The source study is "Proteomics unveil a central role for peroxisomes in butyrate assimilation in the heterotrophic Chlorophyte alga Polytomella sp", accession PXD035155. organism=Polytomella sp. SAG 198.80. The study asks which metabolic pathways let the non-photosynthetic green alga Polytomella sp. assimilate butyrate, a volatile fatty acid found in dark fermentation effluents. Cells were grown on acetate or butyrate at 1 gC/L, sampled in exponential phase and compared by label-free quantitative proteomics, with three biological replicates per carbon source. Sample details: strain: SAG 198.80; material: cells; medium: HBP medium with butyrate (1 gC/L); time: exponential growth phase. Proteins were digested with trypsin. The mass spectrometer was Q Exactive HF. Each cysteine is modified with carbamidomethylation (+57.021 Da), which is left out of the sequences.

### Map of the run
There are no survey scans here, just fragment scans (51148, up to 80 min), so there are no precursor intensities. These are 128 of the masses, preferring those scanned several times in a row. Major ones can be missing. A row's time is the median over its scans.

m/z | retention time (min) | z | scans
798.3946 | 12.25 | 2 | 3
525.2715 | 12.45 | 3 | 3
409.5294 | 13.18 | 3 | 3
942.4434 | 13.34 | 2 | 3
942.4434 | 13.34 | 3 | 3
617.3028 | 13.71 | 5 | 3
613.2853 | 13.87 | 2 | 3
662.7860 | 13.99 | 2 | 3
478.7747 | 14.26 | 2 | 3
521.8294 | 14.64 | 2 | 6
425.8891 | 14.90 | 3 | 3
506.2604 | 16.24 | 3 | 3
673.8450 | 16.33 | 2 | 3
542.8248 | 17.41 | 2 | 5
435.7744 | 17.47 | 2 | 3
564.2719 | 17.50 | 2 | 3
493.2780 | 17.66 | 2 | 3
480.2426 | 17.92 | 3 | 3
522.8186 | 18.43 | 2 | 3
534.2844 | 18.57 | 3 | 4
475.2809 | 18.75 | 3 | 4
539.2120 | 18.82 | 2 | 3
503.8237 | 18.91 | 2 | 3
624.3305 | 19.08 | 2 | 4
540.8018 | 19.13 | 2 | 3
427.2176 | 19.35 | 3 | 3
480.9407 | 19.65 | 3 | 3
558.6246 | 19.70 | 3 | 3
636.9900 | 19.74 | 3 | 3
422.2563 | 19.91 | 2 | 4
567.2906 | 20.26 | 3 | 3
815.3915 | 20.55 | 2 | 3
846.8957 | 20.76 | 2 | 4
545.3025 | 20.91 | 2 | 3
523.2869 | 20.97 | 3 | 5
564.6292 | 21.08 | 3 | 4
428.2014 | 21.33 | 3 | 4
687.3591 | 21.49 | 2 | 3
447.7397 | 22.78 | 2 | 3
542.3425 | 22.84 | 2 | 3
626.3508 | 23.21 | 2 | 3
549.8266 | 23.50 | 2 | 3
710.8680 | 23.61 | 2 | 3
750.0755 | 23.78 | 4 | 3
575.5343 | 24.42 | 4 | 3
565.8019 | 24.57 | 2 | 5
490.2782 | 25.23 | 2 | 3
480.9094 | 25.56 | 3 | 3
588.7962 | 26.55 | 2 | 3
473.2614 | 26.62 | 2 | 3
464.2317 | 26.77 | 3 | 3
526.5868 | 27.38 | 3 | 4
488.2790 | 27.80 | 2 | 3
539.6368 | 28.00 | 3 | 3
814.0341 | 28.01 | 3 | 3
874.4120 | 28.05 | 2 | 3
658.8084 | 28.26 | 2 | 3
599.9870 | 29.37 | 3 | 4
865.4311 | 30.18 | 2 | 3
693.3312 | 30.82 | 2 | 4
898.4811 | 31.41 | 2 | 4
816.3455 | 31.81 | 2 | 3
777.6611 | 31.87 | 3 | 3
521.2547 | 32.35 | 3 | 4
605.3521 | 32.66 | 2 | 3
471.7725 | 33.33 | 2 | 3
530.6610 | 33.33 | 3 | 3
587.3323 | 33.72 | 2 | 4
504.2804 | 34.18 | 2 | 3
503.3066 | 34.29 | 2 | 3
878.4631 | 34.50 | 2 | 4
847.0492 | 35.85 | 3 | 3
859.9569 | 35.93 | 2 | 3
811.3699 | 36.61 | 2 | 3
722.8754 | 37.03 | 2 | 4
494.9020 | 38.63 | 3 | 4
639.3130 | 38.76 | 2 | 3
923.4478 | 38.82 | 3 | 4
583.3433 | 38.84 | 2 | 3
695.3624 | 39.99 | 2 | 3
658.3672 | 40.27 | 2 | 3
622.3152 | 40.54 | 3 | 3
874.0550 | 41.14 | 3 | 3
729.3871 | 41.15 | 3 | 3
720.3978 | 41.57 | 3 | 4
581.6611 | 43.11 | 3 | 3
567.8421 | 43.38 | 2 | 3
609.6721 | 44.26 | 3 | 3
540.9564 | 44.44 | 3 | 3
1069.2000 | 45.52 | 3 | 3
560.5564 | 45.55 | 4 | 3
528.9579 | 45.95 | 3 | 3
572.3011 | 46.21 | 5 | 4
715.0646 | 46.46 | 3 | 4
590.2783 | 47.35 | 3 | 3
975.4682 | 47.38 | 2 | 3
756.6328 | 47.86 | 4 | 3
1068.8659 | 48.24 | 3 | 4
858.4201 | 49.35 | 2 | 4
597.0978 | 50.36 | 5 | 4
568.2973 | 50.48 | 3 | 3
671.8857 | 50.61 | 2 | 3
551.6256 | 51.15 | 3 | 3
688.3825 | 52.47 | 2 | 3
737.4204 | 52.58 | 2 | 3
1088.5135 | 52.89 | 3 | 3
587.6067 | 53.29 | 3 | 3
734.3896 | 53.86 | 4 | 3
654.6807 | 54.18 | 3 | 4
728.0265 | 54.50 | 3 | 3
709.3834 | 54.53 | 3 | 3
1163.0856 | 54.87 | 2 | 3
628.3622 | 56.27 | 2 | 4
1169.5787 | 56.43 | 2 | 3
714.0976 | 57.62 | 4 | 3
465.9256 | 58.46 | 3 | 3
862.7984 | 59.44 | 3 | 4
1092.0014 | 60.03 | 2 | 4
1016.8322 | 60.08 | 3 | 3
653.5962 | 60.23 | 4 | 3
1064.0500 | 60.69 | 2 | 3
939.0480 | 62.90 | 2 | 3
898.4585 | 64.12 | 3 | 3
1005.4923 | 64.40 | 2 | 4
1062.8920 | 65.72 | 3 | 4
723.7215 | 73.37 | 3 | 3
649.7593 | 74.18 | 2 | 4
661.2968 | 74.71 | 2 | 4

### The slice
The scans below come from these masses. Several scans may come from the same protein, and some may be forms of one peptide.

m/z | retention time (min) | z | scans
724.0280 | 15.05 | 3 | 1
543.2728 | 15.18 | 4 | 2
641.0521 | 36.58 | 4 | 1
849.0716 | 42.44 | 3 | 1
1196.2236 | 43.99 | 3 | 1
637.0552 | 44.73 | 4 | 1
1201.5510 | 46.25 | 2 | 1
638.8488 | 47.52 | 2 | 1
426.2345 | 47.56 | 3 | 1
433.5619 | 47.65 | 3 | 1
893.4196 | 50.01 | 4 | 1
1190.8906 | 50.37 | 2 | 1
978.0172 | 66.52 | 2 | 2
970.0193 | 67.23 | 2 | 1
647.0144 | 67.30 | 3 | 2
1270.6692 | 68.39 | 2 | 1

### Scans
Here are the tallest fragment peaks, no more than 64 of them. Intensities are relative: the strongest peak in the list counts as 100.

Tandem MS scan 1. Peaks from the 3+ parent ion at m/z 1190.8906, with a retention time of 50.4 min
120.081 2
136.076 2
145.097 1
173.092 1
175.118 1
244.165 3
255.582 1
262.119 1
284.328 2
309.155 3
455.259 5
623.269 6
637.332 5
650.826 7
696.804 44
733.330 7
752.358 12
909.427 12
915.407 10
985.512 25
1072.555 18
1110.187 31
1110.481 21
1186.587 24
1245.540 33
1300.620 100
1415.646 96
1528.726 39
Top hit: TAAPPNQSLDYSENFLYMLDGGNSPNYRPNPK [highly likely, 90%]
Source protein: Citrate synthase (PPAR00522_LOCUS16963, A0A7S0VEM7, Polytomella parva)
Fragment ions: 120.081 = imm. F | 136.076 = imm. Y | 145.097 = a2 | 173.092 = b2 | 244.165 = y2 | 262.119 = internal NF | 309.155 = internal PPN | 455.259 = y4 | 650.826 = y12++ | 985.512 = y8 | 1072.555 = y9 | 1186.587 = y10 | 1300.620 = y12 | 1415.646 = y13 | 1528.726 = y14

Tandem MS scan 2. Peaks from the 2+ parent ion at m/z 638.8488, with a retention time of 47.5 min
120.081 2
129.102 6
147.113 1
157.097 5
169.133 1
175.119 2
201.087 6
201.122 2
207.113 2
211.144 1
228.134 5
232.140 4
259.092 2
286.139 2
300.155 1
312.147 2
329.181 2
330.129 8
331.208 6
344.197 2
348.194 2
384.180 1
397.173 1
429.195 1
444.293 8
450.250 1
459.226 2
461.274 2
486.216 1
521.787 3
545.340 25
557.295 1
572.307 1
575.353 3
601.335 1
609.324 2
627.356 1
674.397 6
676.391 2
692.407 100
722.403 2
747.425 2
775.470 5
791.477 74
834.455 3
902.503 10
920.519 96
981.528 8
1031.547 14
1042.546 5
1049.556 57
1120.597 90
Top hit: GVAEEVFTLVGR [almost certain, 99%]
Source protein: Citrate synthase (PPAR00522_LOCUS16963, A0A7S0VEM7, Polytomella parva)
Fragment ions: 120.081 = imm. F | 129.102 = a2 | 157.097 = b2 | 175.119 = y1 | 201.087 = internal AE | 228.134 = b3 | 232.140 = y2 | 259.092 = internal EE | 300.155 = internal VAE | 330.129 = internal AEE | 331.208 = y3 | 348.194 = internal VFT | 429.195 = internal VAEE | 444.293 = y4 | 461.274 = internal VFTL | 486.216 = b5 | 545.340 = y5 | 601.335 = y11-H2O++ | 674.397 = y6-H2O | 692.407 = y6 | 791.477 = y7 | 902.503 = y8-H2O | 920.519 = y8 | 1031.547 = y9-H2O | 1049.556 = y9 | 1120.597 = y10

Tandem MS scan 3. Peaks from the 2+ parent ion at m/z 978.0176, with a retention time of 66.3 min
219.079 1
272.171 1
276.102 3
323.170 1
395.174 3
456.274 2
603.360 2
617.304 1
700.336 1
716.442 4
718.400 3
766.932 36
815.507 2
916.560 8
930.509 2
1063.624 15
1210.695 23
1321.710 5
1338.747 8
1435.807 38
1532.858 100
Top hit: AM(ox)GFPPQFFTVLFAIPR [almost certain, 99%]
Source protein: Citrate synthase (PPAR00522_LOCUS16963, A0A7S0VEM7, Polytomella parva)
Fragment ions: 219.079 = b2 | 272.171 = y2 | 276.102 = b3 | 323.170 = internal PPQ | 603.360 = y5 | 617.304 = internal PPQFF | 716.442 = y6 | 718.400 = y12++ | 766.932 = y13++ | 815.507 = y7 | 916.560 = y8 | 1063.624 = y9 | 1210.695 = y10 | 1338.747 = y11 | 1435.807 = y12 | 1532.858 = y13

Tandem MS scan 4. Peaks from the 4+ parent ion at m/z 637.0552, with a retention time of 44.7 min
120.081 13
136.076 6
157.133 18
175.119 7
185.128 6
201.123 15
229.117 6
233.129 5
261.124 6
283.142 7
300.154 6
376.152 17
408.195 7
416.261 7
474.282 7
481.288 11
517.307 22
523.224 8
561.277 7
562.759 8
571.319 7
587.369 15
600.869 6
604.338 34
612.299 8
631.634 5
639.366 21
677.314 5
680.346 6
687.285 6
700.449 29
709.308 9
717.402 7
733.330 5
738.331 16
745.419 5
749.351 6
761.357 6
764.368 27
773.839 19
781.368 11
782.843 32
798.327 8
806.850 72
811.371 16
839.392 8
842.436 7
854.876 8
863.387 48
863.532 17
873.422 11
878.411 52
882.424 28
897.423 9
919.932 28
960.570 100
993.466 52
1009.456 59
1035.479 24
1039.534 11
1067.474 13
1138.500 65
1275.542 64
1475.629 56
Top hit: ALDIM(ox)FILHAEHEMNCSTAAVR [almost certain, 99%]
Source protein: Citrate synthase (PPAR00522_LOCUS16963, A0A7S0VEM7, Polytomella parva)
Fragment ions: 120.081 = imm. F | 157.133 = a2 | 175.119 = y1 | 185.128 = b2 | 201.123 = internal LD-CO | 229.117 = internal LD | 233.129 = internal IM(ox)-CO | 261.124 = internal IM(ox) | 300.154 = b3 | 376.152 = internal DIM(ox) | 408.195 = internal IM(ox)F | 416.261 = y4 | 517.307 = y5 | 523.224 = internal DIM(ox)F | 604.338 = y6 | 738.331 = y13++ | 749.351 = y19+++ | 764.368 = y7 | 798.327 = y14-NH3++ | 806.850 = y14++ | 854.876 = y15-NH3++ | 863.387 = y15++ | 878.411 = y8 | 882.424 = b15-H2O++ | 919.932 = y16++ | 993.466 = y17++ | 1009.456 = y9 | 1138.500 = y10 | 1275.542 = y11 | 1475.629 = y13

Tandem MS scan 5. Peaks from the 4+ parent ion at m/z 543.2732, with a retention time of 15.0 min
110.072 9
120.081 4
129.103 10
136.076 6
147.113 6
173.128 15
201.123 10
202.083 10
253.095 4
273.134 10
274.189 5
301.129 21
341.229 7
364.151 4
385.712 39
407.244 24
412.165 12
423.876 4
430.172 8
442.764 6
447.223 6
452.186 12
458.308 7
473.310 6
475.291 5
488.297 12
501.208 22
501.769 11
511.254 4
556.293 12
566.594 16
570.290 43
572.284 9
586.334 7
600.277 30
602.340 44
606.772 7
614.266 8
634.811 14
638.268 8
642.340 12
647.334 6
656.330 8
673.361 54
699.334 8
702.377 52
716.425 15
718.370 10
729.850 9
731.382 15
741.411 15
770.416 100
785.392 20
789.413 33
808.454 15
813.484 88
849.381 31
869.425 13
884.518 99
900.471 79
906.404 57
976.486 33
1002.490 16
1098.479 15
Top hit: HYEAVVFRHEAEGGDNLVK [almost certain, 99%]
Source protein: Citrate synthase (PPAR00522_LOCUS16963, A0A7S0VEM7, Polytomella parva)
Fragment ions: 110.072 = imm. H | 120.081 = imm. F | 129.103 = y1-H2O | 136.076 = imm. Y | 147.113 = y1 | 273.134 = a2 | 301.129 = b2 | 364.151 = internal YEA | 412.165 = b3-H2O | 430.172 = b3 | 447.223 = b11+++ | 473.310 = y4 | 501.208 = b4 | 566.594 = b15+++ | 570.290 = b9++ | 572.284 = a5 | 600.277 = b5 | 634.811 = b10++ | 702.377 = y7 | 849.381 = b15++ | 906.404 = b16++

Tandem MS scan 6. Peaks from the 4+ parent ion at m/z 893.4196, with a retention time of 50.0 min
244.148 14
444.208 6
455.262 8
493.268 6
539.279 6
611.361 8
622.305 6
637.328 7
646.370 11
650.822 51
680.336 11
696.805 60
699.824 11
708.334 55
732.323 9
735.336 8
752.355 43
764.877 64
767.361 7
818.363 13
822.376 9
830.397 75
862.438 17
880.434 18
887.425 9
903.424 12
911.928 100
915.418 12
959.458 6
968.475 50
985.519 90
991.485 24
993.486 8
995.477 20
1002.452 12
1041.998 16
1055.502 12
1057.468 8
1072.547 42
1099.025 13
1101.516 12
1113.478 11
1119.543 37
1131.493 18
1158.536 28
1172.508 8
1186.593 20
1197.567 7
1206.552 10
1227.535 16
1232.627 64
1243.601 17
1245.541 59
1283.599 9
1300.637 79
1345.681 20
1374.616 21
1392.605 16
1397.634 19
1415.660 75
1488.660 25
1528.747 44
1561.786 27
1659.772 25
Same neutral mass as scan 1, at another charge and at about the same time. Recurring here: scan 1's y4, y8, y9, y10, y12, y12++, y13 and y14.
Top hit: TAAPPNQSLDYSENFLYMLDGGNSPNYRPNPK [almost certain, 99%]
Source protein: Citrate synthase (PPAR00522_LOCUS16963, A0A7S0VEM7, Polytomella parva)
Fragment ions: 444.208 = internal QSLD | 455.262 = y4 | 493.268 = y8++ | 611.361 = y5 | 622.305 = y11++ | 637.328 = internal PPNQSL | 650.822 = y12++ | 680.336 = b7 | 699.824 = y13-NH3++ | 708.334 = y13++ | 764.877 = y14++ | 767.361 = b8 | 830.397 = y15++ | 862.438 = b9-H2O | 903.424 = y16-NH3++ | 911.928 = y16++ | 959.458 = y17-H2O++ | 968.475 = y17++ | 985.519 = y8 | 995.477 = b10 | 1041.998 = y18++ | 1072.547 = y9 | 1099.025 = y19++ | 1158.536 = b11 | 1186.593 = y10 | 1243.601 = y11 | 1283.599 = y12-NH3 | 1300.637 = y12 | 1374.616 = b13 | 1415.660 = y13 | 1488.660 = b14 | 1528.747 = y14 | 1659.772 = y15

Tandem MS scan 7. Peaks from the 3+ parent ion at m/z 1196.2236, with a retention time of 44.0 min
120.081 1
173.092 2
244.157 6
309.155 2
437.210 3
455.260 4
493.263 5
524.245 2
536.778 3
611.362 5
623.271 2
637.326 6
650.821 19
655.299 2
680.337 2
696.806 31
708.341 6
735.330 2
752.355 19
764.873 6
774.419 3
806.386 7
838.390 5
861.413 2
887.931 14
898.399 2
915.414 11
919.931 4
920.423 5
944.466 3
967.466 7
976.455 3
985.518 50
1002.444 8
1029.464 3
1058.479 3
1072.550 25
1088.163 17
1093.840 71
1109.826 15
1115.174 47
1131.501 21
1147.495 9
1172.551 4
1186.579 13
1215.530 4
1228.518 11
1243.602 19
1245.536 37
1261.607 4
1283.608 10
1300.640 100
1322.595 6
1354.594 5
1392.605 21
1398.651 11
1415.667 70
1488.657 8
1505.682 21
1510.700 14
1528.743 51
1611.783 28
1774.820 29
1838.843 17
Compared with scan 1, this peptide measures about 16.00 Da heavier. Shared peaks include that scan's y4, y8, y9, y10, y12, y12++, y13 and y14.
Top hit: TAAPPNQSLDYSENFLYM(ox)LDGGNSPNYRPNPK [almost certain, 99%]
Source protein: Citrate synthase (PPAR00522_LOCUS16963, A0A7S0VEM7, Polytomella parva)
Fragment ions: 120.081 = imm. F | 173.092 = b2 | 309.155 = internal PPN | 437.210 = internal PPNQ | 455.260 = y4 | 493.263 = y8++ | 524.245 = internal PPNQS | 536.778 = y9++ | 611.362 = y5 | 637.326 = internal PPNQSL | 650.821 = y12++ | 655.299 = internal PNQSLD | 680.337 = b7 | 708.341 = y13++ | 764.873 = y14++ | 774.419 = y6 | 838.390 = y15++ | 887.931 = y16-CH4SO++ | 919.931 = y16++ | 944.466 = y17-CH4SO++ | 967.466 = y17-H2O++ | 976.455 = y17++ | 985.518 = y8 | 1072.550 = y9 | 1115.174 = y29+++ | 1186.579 = y10 | 1243.602 = y11 | 1283.608 = y12-NH3 | 1300.640 = y12 | 1398.651 = y13-NH3 | 1415.667 = y13 | 1488.657 = b14 | 1528.743 = y14 | 1611.783 = y15-CH4SO | 1838.843 = y16

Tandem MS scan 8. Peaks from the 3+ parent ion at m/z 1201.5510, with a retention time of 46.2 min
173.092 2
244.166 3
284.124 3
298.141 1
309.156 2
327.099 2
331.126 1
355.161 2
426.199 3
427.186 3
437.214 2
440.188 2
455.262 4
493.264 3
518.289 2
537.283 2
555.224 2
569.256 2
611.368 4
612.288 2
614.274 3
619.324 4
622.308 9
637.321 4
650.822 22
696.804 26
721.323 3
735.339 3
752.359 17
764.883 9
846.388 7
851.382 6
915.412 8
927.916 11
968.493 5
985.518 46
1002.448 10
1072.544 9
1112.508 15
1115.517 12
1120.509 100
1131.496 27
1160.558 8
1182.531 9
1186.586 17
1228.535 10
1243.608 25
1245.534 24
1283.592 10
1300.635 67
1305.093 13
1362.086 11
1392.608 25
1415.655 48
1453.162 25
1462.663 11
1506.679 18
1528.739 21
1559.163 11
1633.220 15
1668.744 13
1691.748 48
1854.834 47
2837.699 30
Top hit: TAAPPNQSLDYSENFLYM(diox)LDGGNSPNYRPNPK [about even, 40%]
Source protein: Citrate synthase (PPAR00522_LOCUS16963, A0A7S0VEM7, Polytomella parva), if the peptide is right
Fragment ions: 173.092 = b2 | 244.166 = y2 | 309.156 = internal PPN | 327.099 = internal YM(diox) | 437.214 = internal PPNQ | 455.262 = y4 | 493.264 = y8++ | 611.368 = y5 | 622.308 = y11++ | 650.822 = y12++ | 764.883 = y14++ | 846.388 = y15++ | 927.916 = y16++ | 968.493 = y8-NH3 | 985.518 = y8 | 1072.544 = y9 | 1120.509 = y29+++ | 1186.586 = y10 | 1228.535 = b12-NH3 | 1243.608 = y11 | 1283.592 = y12-NH3 | 1300.635 = y12 | 1362.086 = y23++ | 1415.655 = y13 | 1453.162 = y25-H2O++ | 1528.739 = y14 | 1691.748 = y15 | 1854.834 = y16

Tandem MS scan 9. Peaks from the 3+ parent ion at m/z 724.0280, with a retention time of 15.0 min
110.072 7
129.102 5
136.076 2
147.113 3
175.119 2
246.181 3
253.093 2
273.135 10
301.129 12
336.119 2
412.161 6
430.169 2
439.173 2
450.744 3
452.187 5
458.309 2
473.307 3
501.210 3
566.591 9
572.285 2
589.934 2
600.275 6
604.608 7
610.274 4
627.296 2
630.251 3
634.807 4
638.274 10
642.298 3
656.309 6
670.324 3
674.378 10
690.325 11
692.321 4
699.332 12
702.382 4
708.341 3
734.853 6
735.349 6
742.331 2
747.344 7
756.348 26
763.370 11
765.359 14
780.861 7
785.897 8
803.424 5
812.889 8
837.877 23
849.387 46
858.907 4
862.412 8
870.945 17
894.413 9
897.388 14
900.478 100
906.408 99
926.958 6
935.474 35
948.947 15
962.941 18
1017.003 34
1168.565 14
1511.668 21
Same neutral mass as scan 5, at another charge and at about the same time. The peaks in common include that scan's b4, b5, b10++, b15++, b16++, y1, y4 and y7.
Top hit: HYEAVVFRHEAEGGDNLVK [almost certain, 99%]
Source protein: Citrate synthase (PPAR00522_LOCUS16963, A0A7S0VEM7, Polytomella parva)
Fragment ions: 110.072 = imm. H | 129.102 = y1-H2O | 136.076 = imm. Y | 147.113 = y1 | 246.181 = y2 | 273.135 = a2 | 301.129 = b2 | 412.161 = b3-H2O | 430.169 = b3 | 473.307 = y4 | 501.210 = b4 | 572.285 = a5 | 600.275 = b5 | 634.807 = b10++ | 670.324 = b11++ | 699.332 = b6 | 702.382 = y7 | 734.853 = b12++ | 735.349 = b12++ iso1 | 763.370 = b13++ | 785.897 = y14++ | 849.387 = b15++ | 870.945 = y16++ | 897.388 = b16-H2O++ | 906.408 = b16++ | 926.958 = y17-NH3++ | 935.474 = y17++ | 962.941 = b17++ | 1017.003 = y18++ | 1168.565 = y11

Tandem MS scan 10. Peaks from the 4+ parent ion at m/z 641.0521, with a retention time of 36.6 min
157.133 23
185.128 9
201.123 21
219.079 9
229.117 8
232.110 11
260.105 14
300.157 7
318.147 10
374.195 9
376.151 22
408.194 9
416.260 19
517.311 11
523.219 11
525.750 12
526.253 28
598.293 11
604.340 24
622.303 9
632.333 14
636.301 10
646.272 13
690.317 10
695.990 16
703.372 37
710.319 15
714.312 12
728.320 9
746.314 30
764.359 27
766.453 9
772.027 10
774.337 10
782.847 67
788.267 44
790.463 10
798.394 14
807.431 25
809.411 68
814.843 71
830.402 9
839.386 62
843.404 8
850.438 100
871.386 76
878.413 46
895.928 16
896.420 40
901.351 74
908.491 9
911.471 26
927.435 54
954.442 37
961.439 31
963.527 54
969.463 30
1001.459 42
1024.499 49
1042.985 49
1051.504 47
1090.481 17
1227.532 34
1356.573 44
Relative to scan 4, the neutral mass is about 15.99 Da heavier. The peaks in common include scan 4's b2, b3, y4, y5, y6, y7 and y8. Shifted by that mass, divided by the ion's charge: scan 4's y13++ to 746.314, y14++ to 814.843, y15++ to 871.386, y17++ to 1001.459.
Top hit: ALDIM(ox)FILHAEHEM(ox)NCSTAAVR [almost certain, 99%]
Source protein: Citrate synthase (PPAR00522_LOCUS16963, A0A7S0VEM7, Polytomella parva)
Fragment ions: 157.133 = a2 | 185.128 = b2 | 300.157 = b3 | 376.151 = internal DIM(ox) | 408.194 = internal IM(ox)F | 416.260 = y4 | 517.311 = y5 | 523.219 = internal DIM(ox)F | 604.340 = y6 | 646.272 = y11++ | 714.312 = y13-CH4SO++ | 746.314 = y13++ | 764.359 = y7 | 782.847 = y14-CH4SO++ | 814.843 = y14++ | 839.386 = y15-CH4SO++ | 871.386 = y15++ | 878.413 = y8 | 969.463 = y17-CH4SO++ | 1001.459 = y17++

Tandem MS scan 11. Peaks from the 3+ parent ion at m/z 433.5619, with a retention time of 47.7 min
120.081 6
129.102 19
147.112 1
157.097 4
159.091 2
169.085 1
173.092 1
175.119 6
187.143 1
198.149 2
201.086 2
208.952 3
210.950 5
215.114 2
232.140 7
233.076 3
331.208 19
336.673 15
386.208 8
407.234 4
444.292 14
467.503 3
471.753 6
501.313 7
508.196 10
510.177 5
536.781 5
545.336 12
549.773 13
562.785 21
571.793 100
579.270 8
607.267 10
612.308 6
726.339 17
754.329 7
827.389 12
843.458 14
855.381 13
Relative to scan 2, this peptide measures about 21.98 Da heavier. Shared peaks include that scan's b2, y1, y2, y3, y4 and y5. Shifted by that mass: scan 2's b5 to 508.196.
Top hit: GVAEEVFTLVGR with a sodium ion in place of a proton (+21.982 Da); the site is not settled [highly likely, 90%]
Source protein: Citrate synthase (PPAR00522_LOCUS16963, A0A7S0VEM7, Polytomella parva)
Fragment ions: 120.081 = imm. F | 129.102 = a2 | 157.097 = b2 | 173.092 = internal AE-CO | 175.119 = y1 | 201.086 = internal AE | 215.114 = y2-NH3 | 232.140 = y2 | 331.208 = y3 | 444.292 = y4 | 471.753 = y8++ | 508.196 = b5 | 545.336 = y5 | 562.785 = y10-H2O++ | 571.793 = y10++ | 579.270 = a6 | 607.267 = b6 | 726.339 = a7 | 754.329 = b7 | 827.389 = a8 | 855.381 = b8

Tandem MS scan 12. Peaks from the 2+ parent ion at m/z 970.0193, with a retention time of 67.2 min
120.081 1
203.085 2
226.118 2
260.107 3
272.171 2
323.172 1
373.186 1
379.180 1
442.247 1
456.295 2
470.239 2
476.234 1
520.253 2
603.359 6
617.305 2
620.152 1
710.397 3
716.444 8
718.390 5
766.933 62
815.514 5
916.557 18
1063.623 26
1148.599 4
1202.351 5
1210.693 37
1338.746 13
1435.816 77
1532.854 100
Against scan 3, this peptide measures about 16.00 Da lighter. Shared peaks include scan 3's y7, y8, y9, y10, y11, y12, y13 and y13++. Shifted by that mass: scan 3's b2 to 203.085, b3 to 260.107.
Top hit: AMGFPPQFFTVLFAIPR [almost certain, 99%]
Source protein: Citrate synthase (PPAR00522_LOCUS16963, A0A7S0VEM7, Polytomella parva)
Fragment ions: 120.081 = imm. F | 203.085 = b2 | 226.118 = internal PQ | 260.107 = b3 | 272.171 = y2 | 323.172 = internal PPQ | 373.186 = internal PQF | 456.295 = y4 | 470.239 = internal FPPQ | 520.253 = internal PQFF | 603.359 = y5 | 617.305 = internal PPQFF | 716.444 = y6 | 766.933 = y13++ | 815.514 = y7 | 916.557 = y8 | 1063.623 = y9 | 1210.693 = y10 | 1338.746 = y11 | 1435.816 = y12 | 1532.854 = y13

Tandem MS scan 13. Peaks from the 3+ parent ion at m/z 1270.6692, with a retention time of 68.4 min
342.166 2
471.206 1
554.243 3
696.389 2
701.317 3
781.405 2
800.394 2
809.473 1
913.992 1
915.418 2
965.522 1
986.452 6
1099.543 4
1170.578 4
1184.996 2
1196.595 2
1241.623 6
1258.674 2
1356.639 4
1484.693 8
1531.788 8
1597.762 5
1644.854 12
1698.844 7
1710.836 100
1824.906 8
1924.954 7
Top hit: GVAEEVFTLVGRDPLIEIAVTLQDAALADEYFVSR at M+3 [highly likely, 90%]
Source protein: Citrate synthase (PPAR00522_LOCUS16963, A0A7S0VEM7, Polytomella parva)
Fragment ions: 800.394 = y6 | 915.418 = y7 | 986.452 = y8 | 1099.543 = y9 | 1170.578 = y10 | 1241.623 = y11 | 1258.674 = b12 | 1356.639 = y12 | 1484.693 = y13 | 1597.762 = y14 | 1698.844 = y15

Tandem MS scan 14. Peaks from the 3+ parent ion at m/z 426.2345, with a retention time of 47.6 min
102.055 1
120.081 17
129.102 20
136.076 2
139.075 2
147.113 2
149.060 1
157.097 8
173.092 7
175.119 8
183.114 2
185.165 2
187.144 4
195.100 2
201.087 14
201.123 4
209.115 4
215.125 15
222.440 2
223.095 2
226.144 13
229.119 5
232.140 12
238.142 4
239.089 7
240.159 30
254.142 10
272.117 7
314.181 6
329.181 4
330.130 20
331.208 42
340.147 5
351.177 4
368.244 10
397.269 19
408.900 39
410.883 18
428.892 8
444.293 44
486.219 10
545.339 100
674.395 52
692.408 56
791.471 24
The same neutral mass as scan 2, at another charge and at about the same time. Shared peaks include scan 2's b5, y1, y2, y3, y4, y5, y6 and y7.
Top hit: GVAEEVFTLVGR [almost certain, 99%]
Source protein: Citrate synthase (PPAR00522_LOCUS16963, A0A7S0VEM7, Polytomella parva)
Fragment ions: 102.055 = imm. E | 120.081 = imm. F | 129.102 = a2 | 157.097 = b2 | 173.092 = internal AE-CO | 175.119 = y1 | 201.087 = internal AE | 201.123 = internal EV-CO | 229.119 = internal EV | 232.140 = y2 | 314.181 = y3-NH3 | 330.130 = internal AEE | 331.208 = y3 | 444.293 = y4 | 486.219 = b5 | 545.339 = y5 | 674.395 = y6-H2O | 692.408 = y6 | 791.471 = y7

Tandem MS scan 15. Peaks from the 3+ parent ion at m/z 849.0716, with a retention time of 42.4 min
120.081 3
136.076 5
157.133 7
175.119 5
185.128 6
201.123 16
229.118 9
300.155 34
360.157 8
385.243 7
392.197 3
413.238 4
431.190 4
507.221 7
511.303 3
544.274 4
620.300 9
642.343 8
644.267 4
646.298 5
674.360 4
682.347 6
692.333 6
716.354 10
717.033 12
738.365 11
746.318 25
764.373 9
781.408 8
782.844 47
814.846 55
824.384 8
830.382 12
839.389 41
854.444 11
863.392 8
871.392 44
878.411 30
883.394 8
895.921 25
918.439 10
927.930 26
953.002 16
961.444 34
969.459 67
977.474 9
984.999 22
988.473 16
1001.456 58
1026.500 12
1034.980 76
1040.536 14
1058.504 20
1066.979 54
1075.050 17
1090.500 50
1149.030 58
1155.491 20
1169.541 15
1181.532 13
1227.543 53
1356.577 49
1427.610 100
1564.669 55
The same neutral mass as scan 4, at another charge, but 2 min earlier. A modification may sit on another residue here, which would move the fragments between the two sites. Shared peaks include that scan's b2, b3, y1, y7 and y8.
Top hit: ALDIMFILHAEHEM(ox)NCSTAAVR [almost certain, 99%]
Source protein: Citrate synthase (PPAR00522_LOCUS16963, A0A7S0VEM7, Polytomella parva)
Fragment ions: 120.081 = imm. F | 157.133 = a2 | 175.119 = y1 | 185.128 = b2 | 300.155 = b3 | 360.157 = internal DIM | 385.243 = a4 | 392.197 = internal IMF | 413.238 = b4 | 511.303 = internal FILH | 544.274 = b5 | 746.318 = y13++ | 764.373 = y7 | 782.844 = y14-CH4SO++ | 814.846 = y14++ | 839.389 = y15-CH4SO++ | 871.392 = y15++ | 878.411 = y8 | 927.930 = y16++ | 961.444 = y9-CH4SO | 969.459 = y17-CH4SO++ | 1001.456 = y17++ | 1034.980 = y18-CH4SO++ | 1066.979 = y18++ | 1227.543 = y11-CH4SO

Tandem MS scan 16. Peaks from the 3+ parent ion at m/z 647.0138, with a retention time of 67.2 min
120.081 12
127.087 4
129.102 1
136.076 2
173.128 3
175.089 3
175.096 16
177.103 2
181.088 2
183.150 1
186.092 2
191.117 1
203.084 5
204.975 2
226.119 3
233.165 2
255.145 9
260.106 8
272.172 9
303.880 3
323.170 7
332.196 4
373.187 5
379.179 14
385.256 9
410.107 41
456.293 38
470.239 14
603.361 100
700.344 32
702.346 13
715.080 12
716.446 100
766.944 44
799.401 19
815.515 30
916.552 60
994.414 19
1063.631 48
The same neutral mass as scan 12, at another charge and at about the same time. Recurring here: that scan's b2, b3, y2, y4, y5, y6, y7 and y9.
Top hit: AMGFPPQFFTVLFAIPR [almost certain, 99%]
Source protein: Citrate synthase (PPAR00522_LOCUS16963, A0A7S0VEM7, Polytomella parva)
Fragment ions: 120.081 = imm. F | 175.089 = a2 | 203.084 = b2 | 226.119 = internal PQ | 255.145 = y2-NH3 | 260.106 = b3 | 272.172 = y2 | 323.170 = internal PPQ | 332.196 = internal LFA | 373.187 = internal PQF | 385.256 = y3 | 456.293 = y4 | 470.239 = internal FPPQ | 603.361 = y5 | 716.446 = y6 | 815.515 = y7 | 1063.631 = y9

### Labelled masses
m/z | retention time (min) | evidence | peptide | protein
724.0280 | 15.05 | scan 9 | HYEAVVFRHEAEGGDNLVK | Citrate synthase (A0A7S0VEM7)
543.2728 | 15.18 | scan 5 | HYEAVVFRHEAEGGDNLVK | Citrate synthase (A0A7S0VEM7)
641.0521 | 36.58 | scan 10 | ALDIM(ox)FILHAEHEM(ox)NCSTAAVR | Citrate synthase (A0A7S0VEM7)
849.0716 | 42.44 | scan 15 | ALDIMFILHAEHEM(ox)NCSTAAVR | Citrate synthase (A0A7S0VEM7)
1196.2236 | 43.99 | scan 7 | TAAPPNQSLDYSENFLYM(ox)LDGGNSPNYRPNPK | Citrate synthase (A0A7S0VEM7)
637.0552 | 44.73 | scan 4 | ALDIM(ox)FILHAEHEMNCSTAAVR | Citrate synthase (A0A7S0VEM7)
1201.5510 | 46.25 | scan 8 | TAAPPNQSLDYSENFLYM(diox)LDGGNSPNYRPNPK (only a guess) | Citrate synthase (A0A7S0VEM7), if the peptide is right
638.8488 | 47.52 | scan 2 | GVAEEVFTLVGR | Citrate synthase (A0A7S0VEM7)
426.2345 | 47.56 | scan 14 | GVAEEVFTLVGR | Citrate synthase (A0A7S0VEM7)
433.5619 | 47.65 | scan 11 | GVAEEVFTLVGR, carrying a sodium ion in place of a proton (+21.982 Da) at an undetermined site | Citrate synthase (A0A7S0VEM7)
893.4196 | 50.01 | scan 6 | TAAPPNQSLDYSENFLYMLDGGNSPNYRPNPK | Citrate synthase (A0A7S0VEM7)
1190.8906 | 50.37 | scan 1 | TAAPPNQSLDYSENFLYMLDGGNSPNYRPNPK | Citrate synthase (A0A7S0VEM7)
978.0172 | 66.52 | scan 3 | AM(ox)GFPPQFFTVLFAIPR | Citrate synthase (A0A7S0VEM7)
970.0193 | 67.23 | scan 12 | AMGFPPQFFTVLFAIPR | Citrate synthase (A0A7S0VEM7)
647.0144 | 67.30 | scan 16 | AMGFPPQFFTVLFAIPR | Citrate synthase (A0A7S0VEM7)
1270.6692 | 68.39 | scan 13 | GVAEEVFTLVGRDPLIEIAVTLQDAALADEYFVSR at M+3 | Citrate synthase (A0A7S0VEM7)

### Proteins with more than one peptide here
- Scans 1, 2, 3, 4, 5, 6, 7, 9, 10, 11, 12, 13, 14, 15 and 16: 6 peptides of Citrate synthase (PPAR00522_LOCUS16963, A0A7S0VEM7, Polytomella parva). These scans cover residues 222-253, 257-278, 357-391, 407-423 and 456-474 of its 491 residues. Scan 8 may belong here too.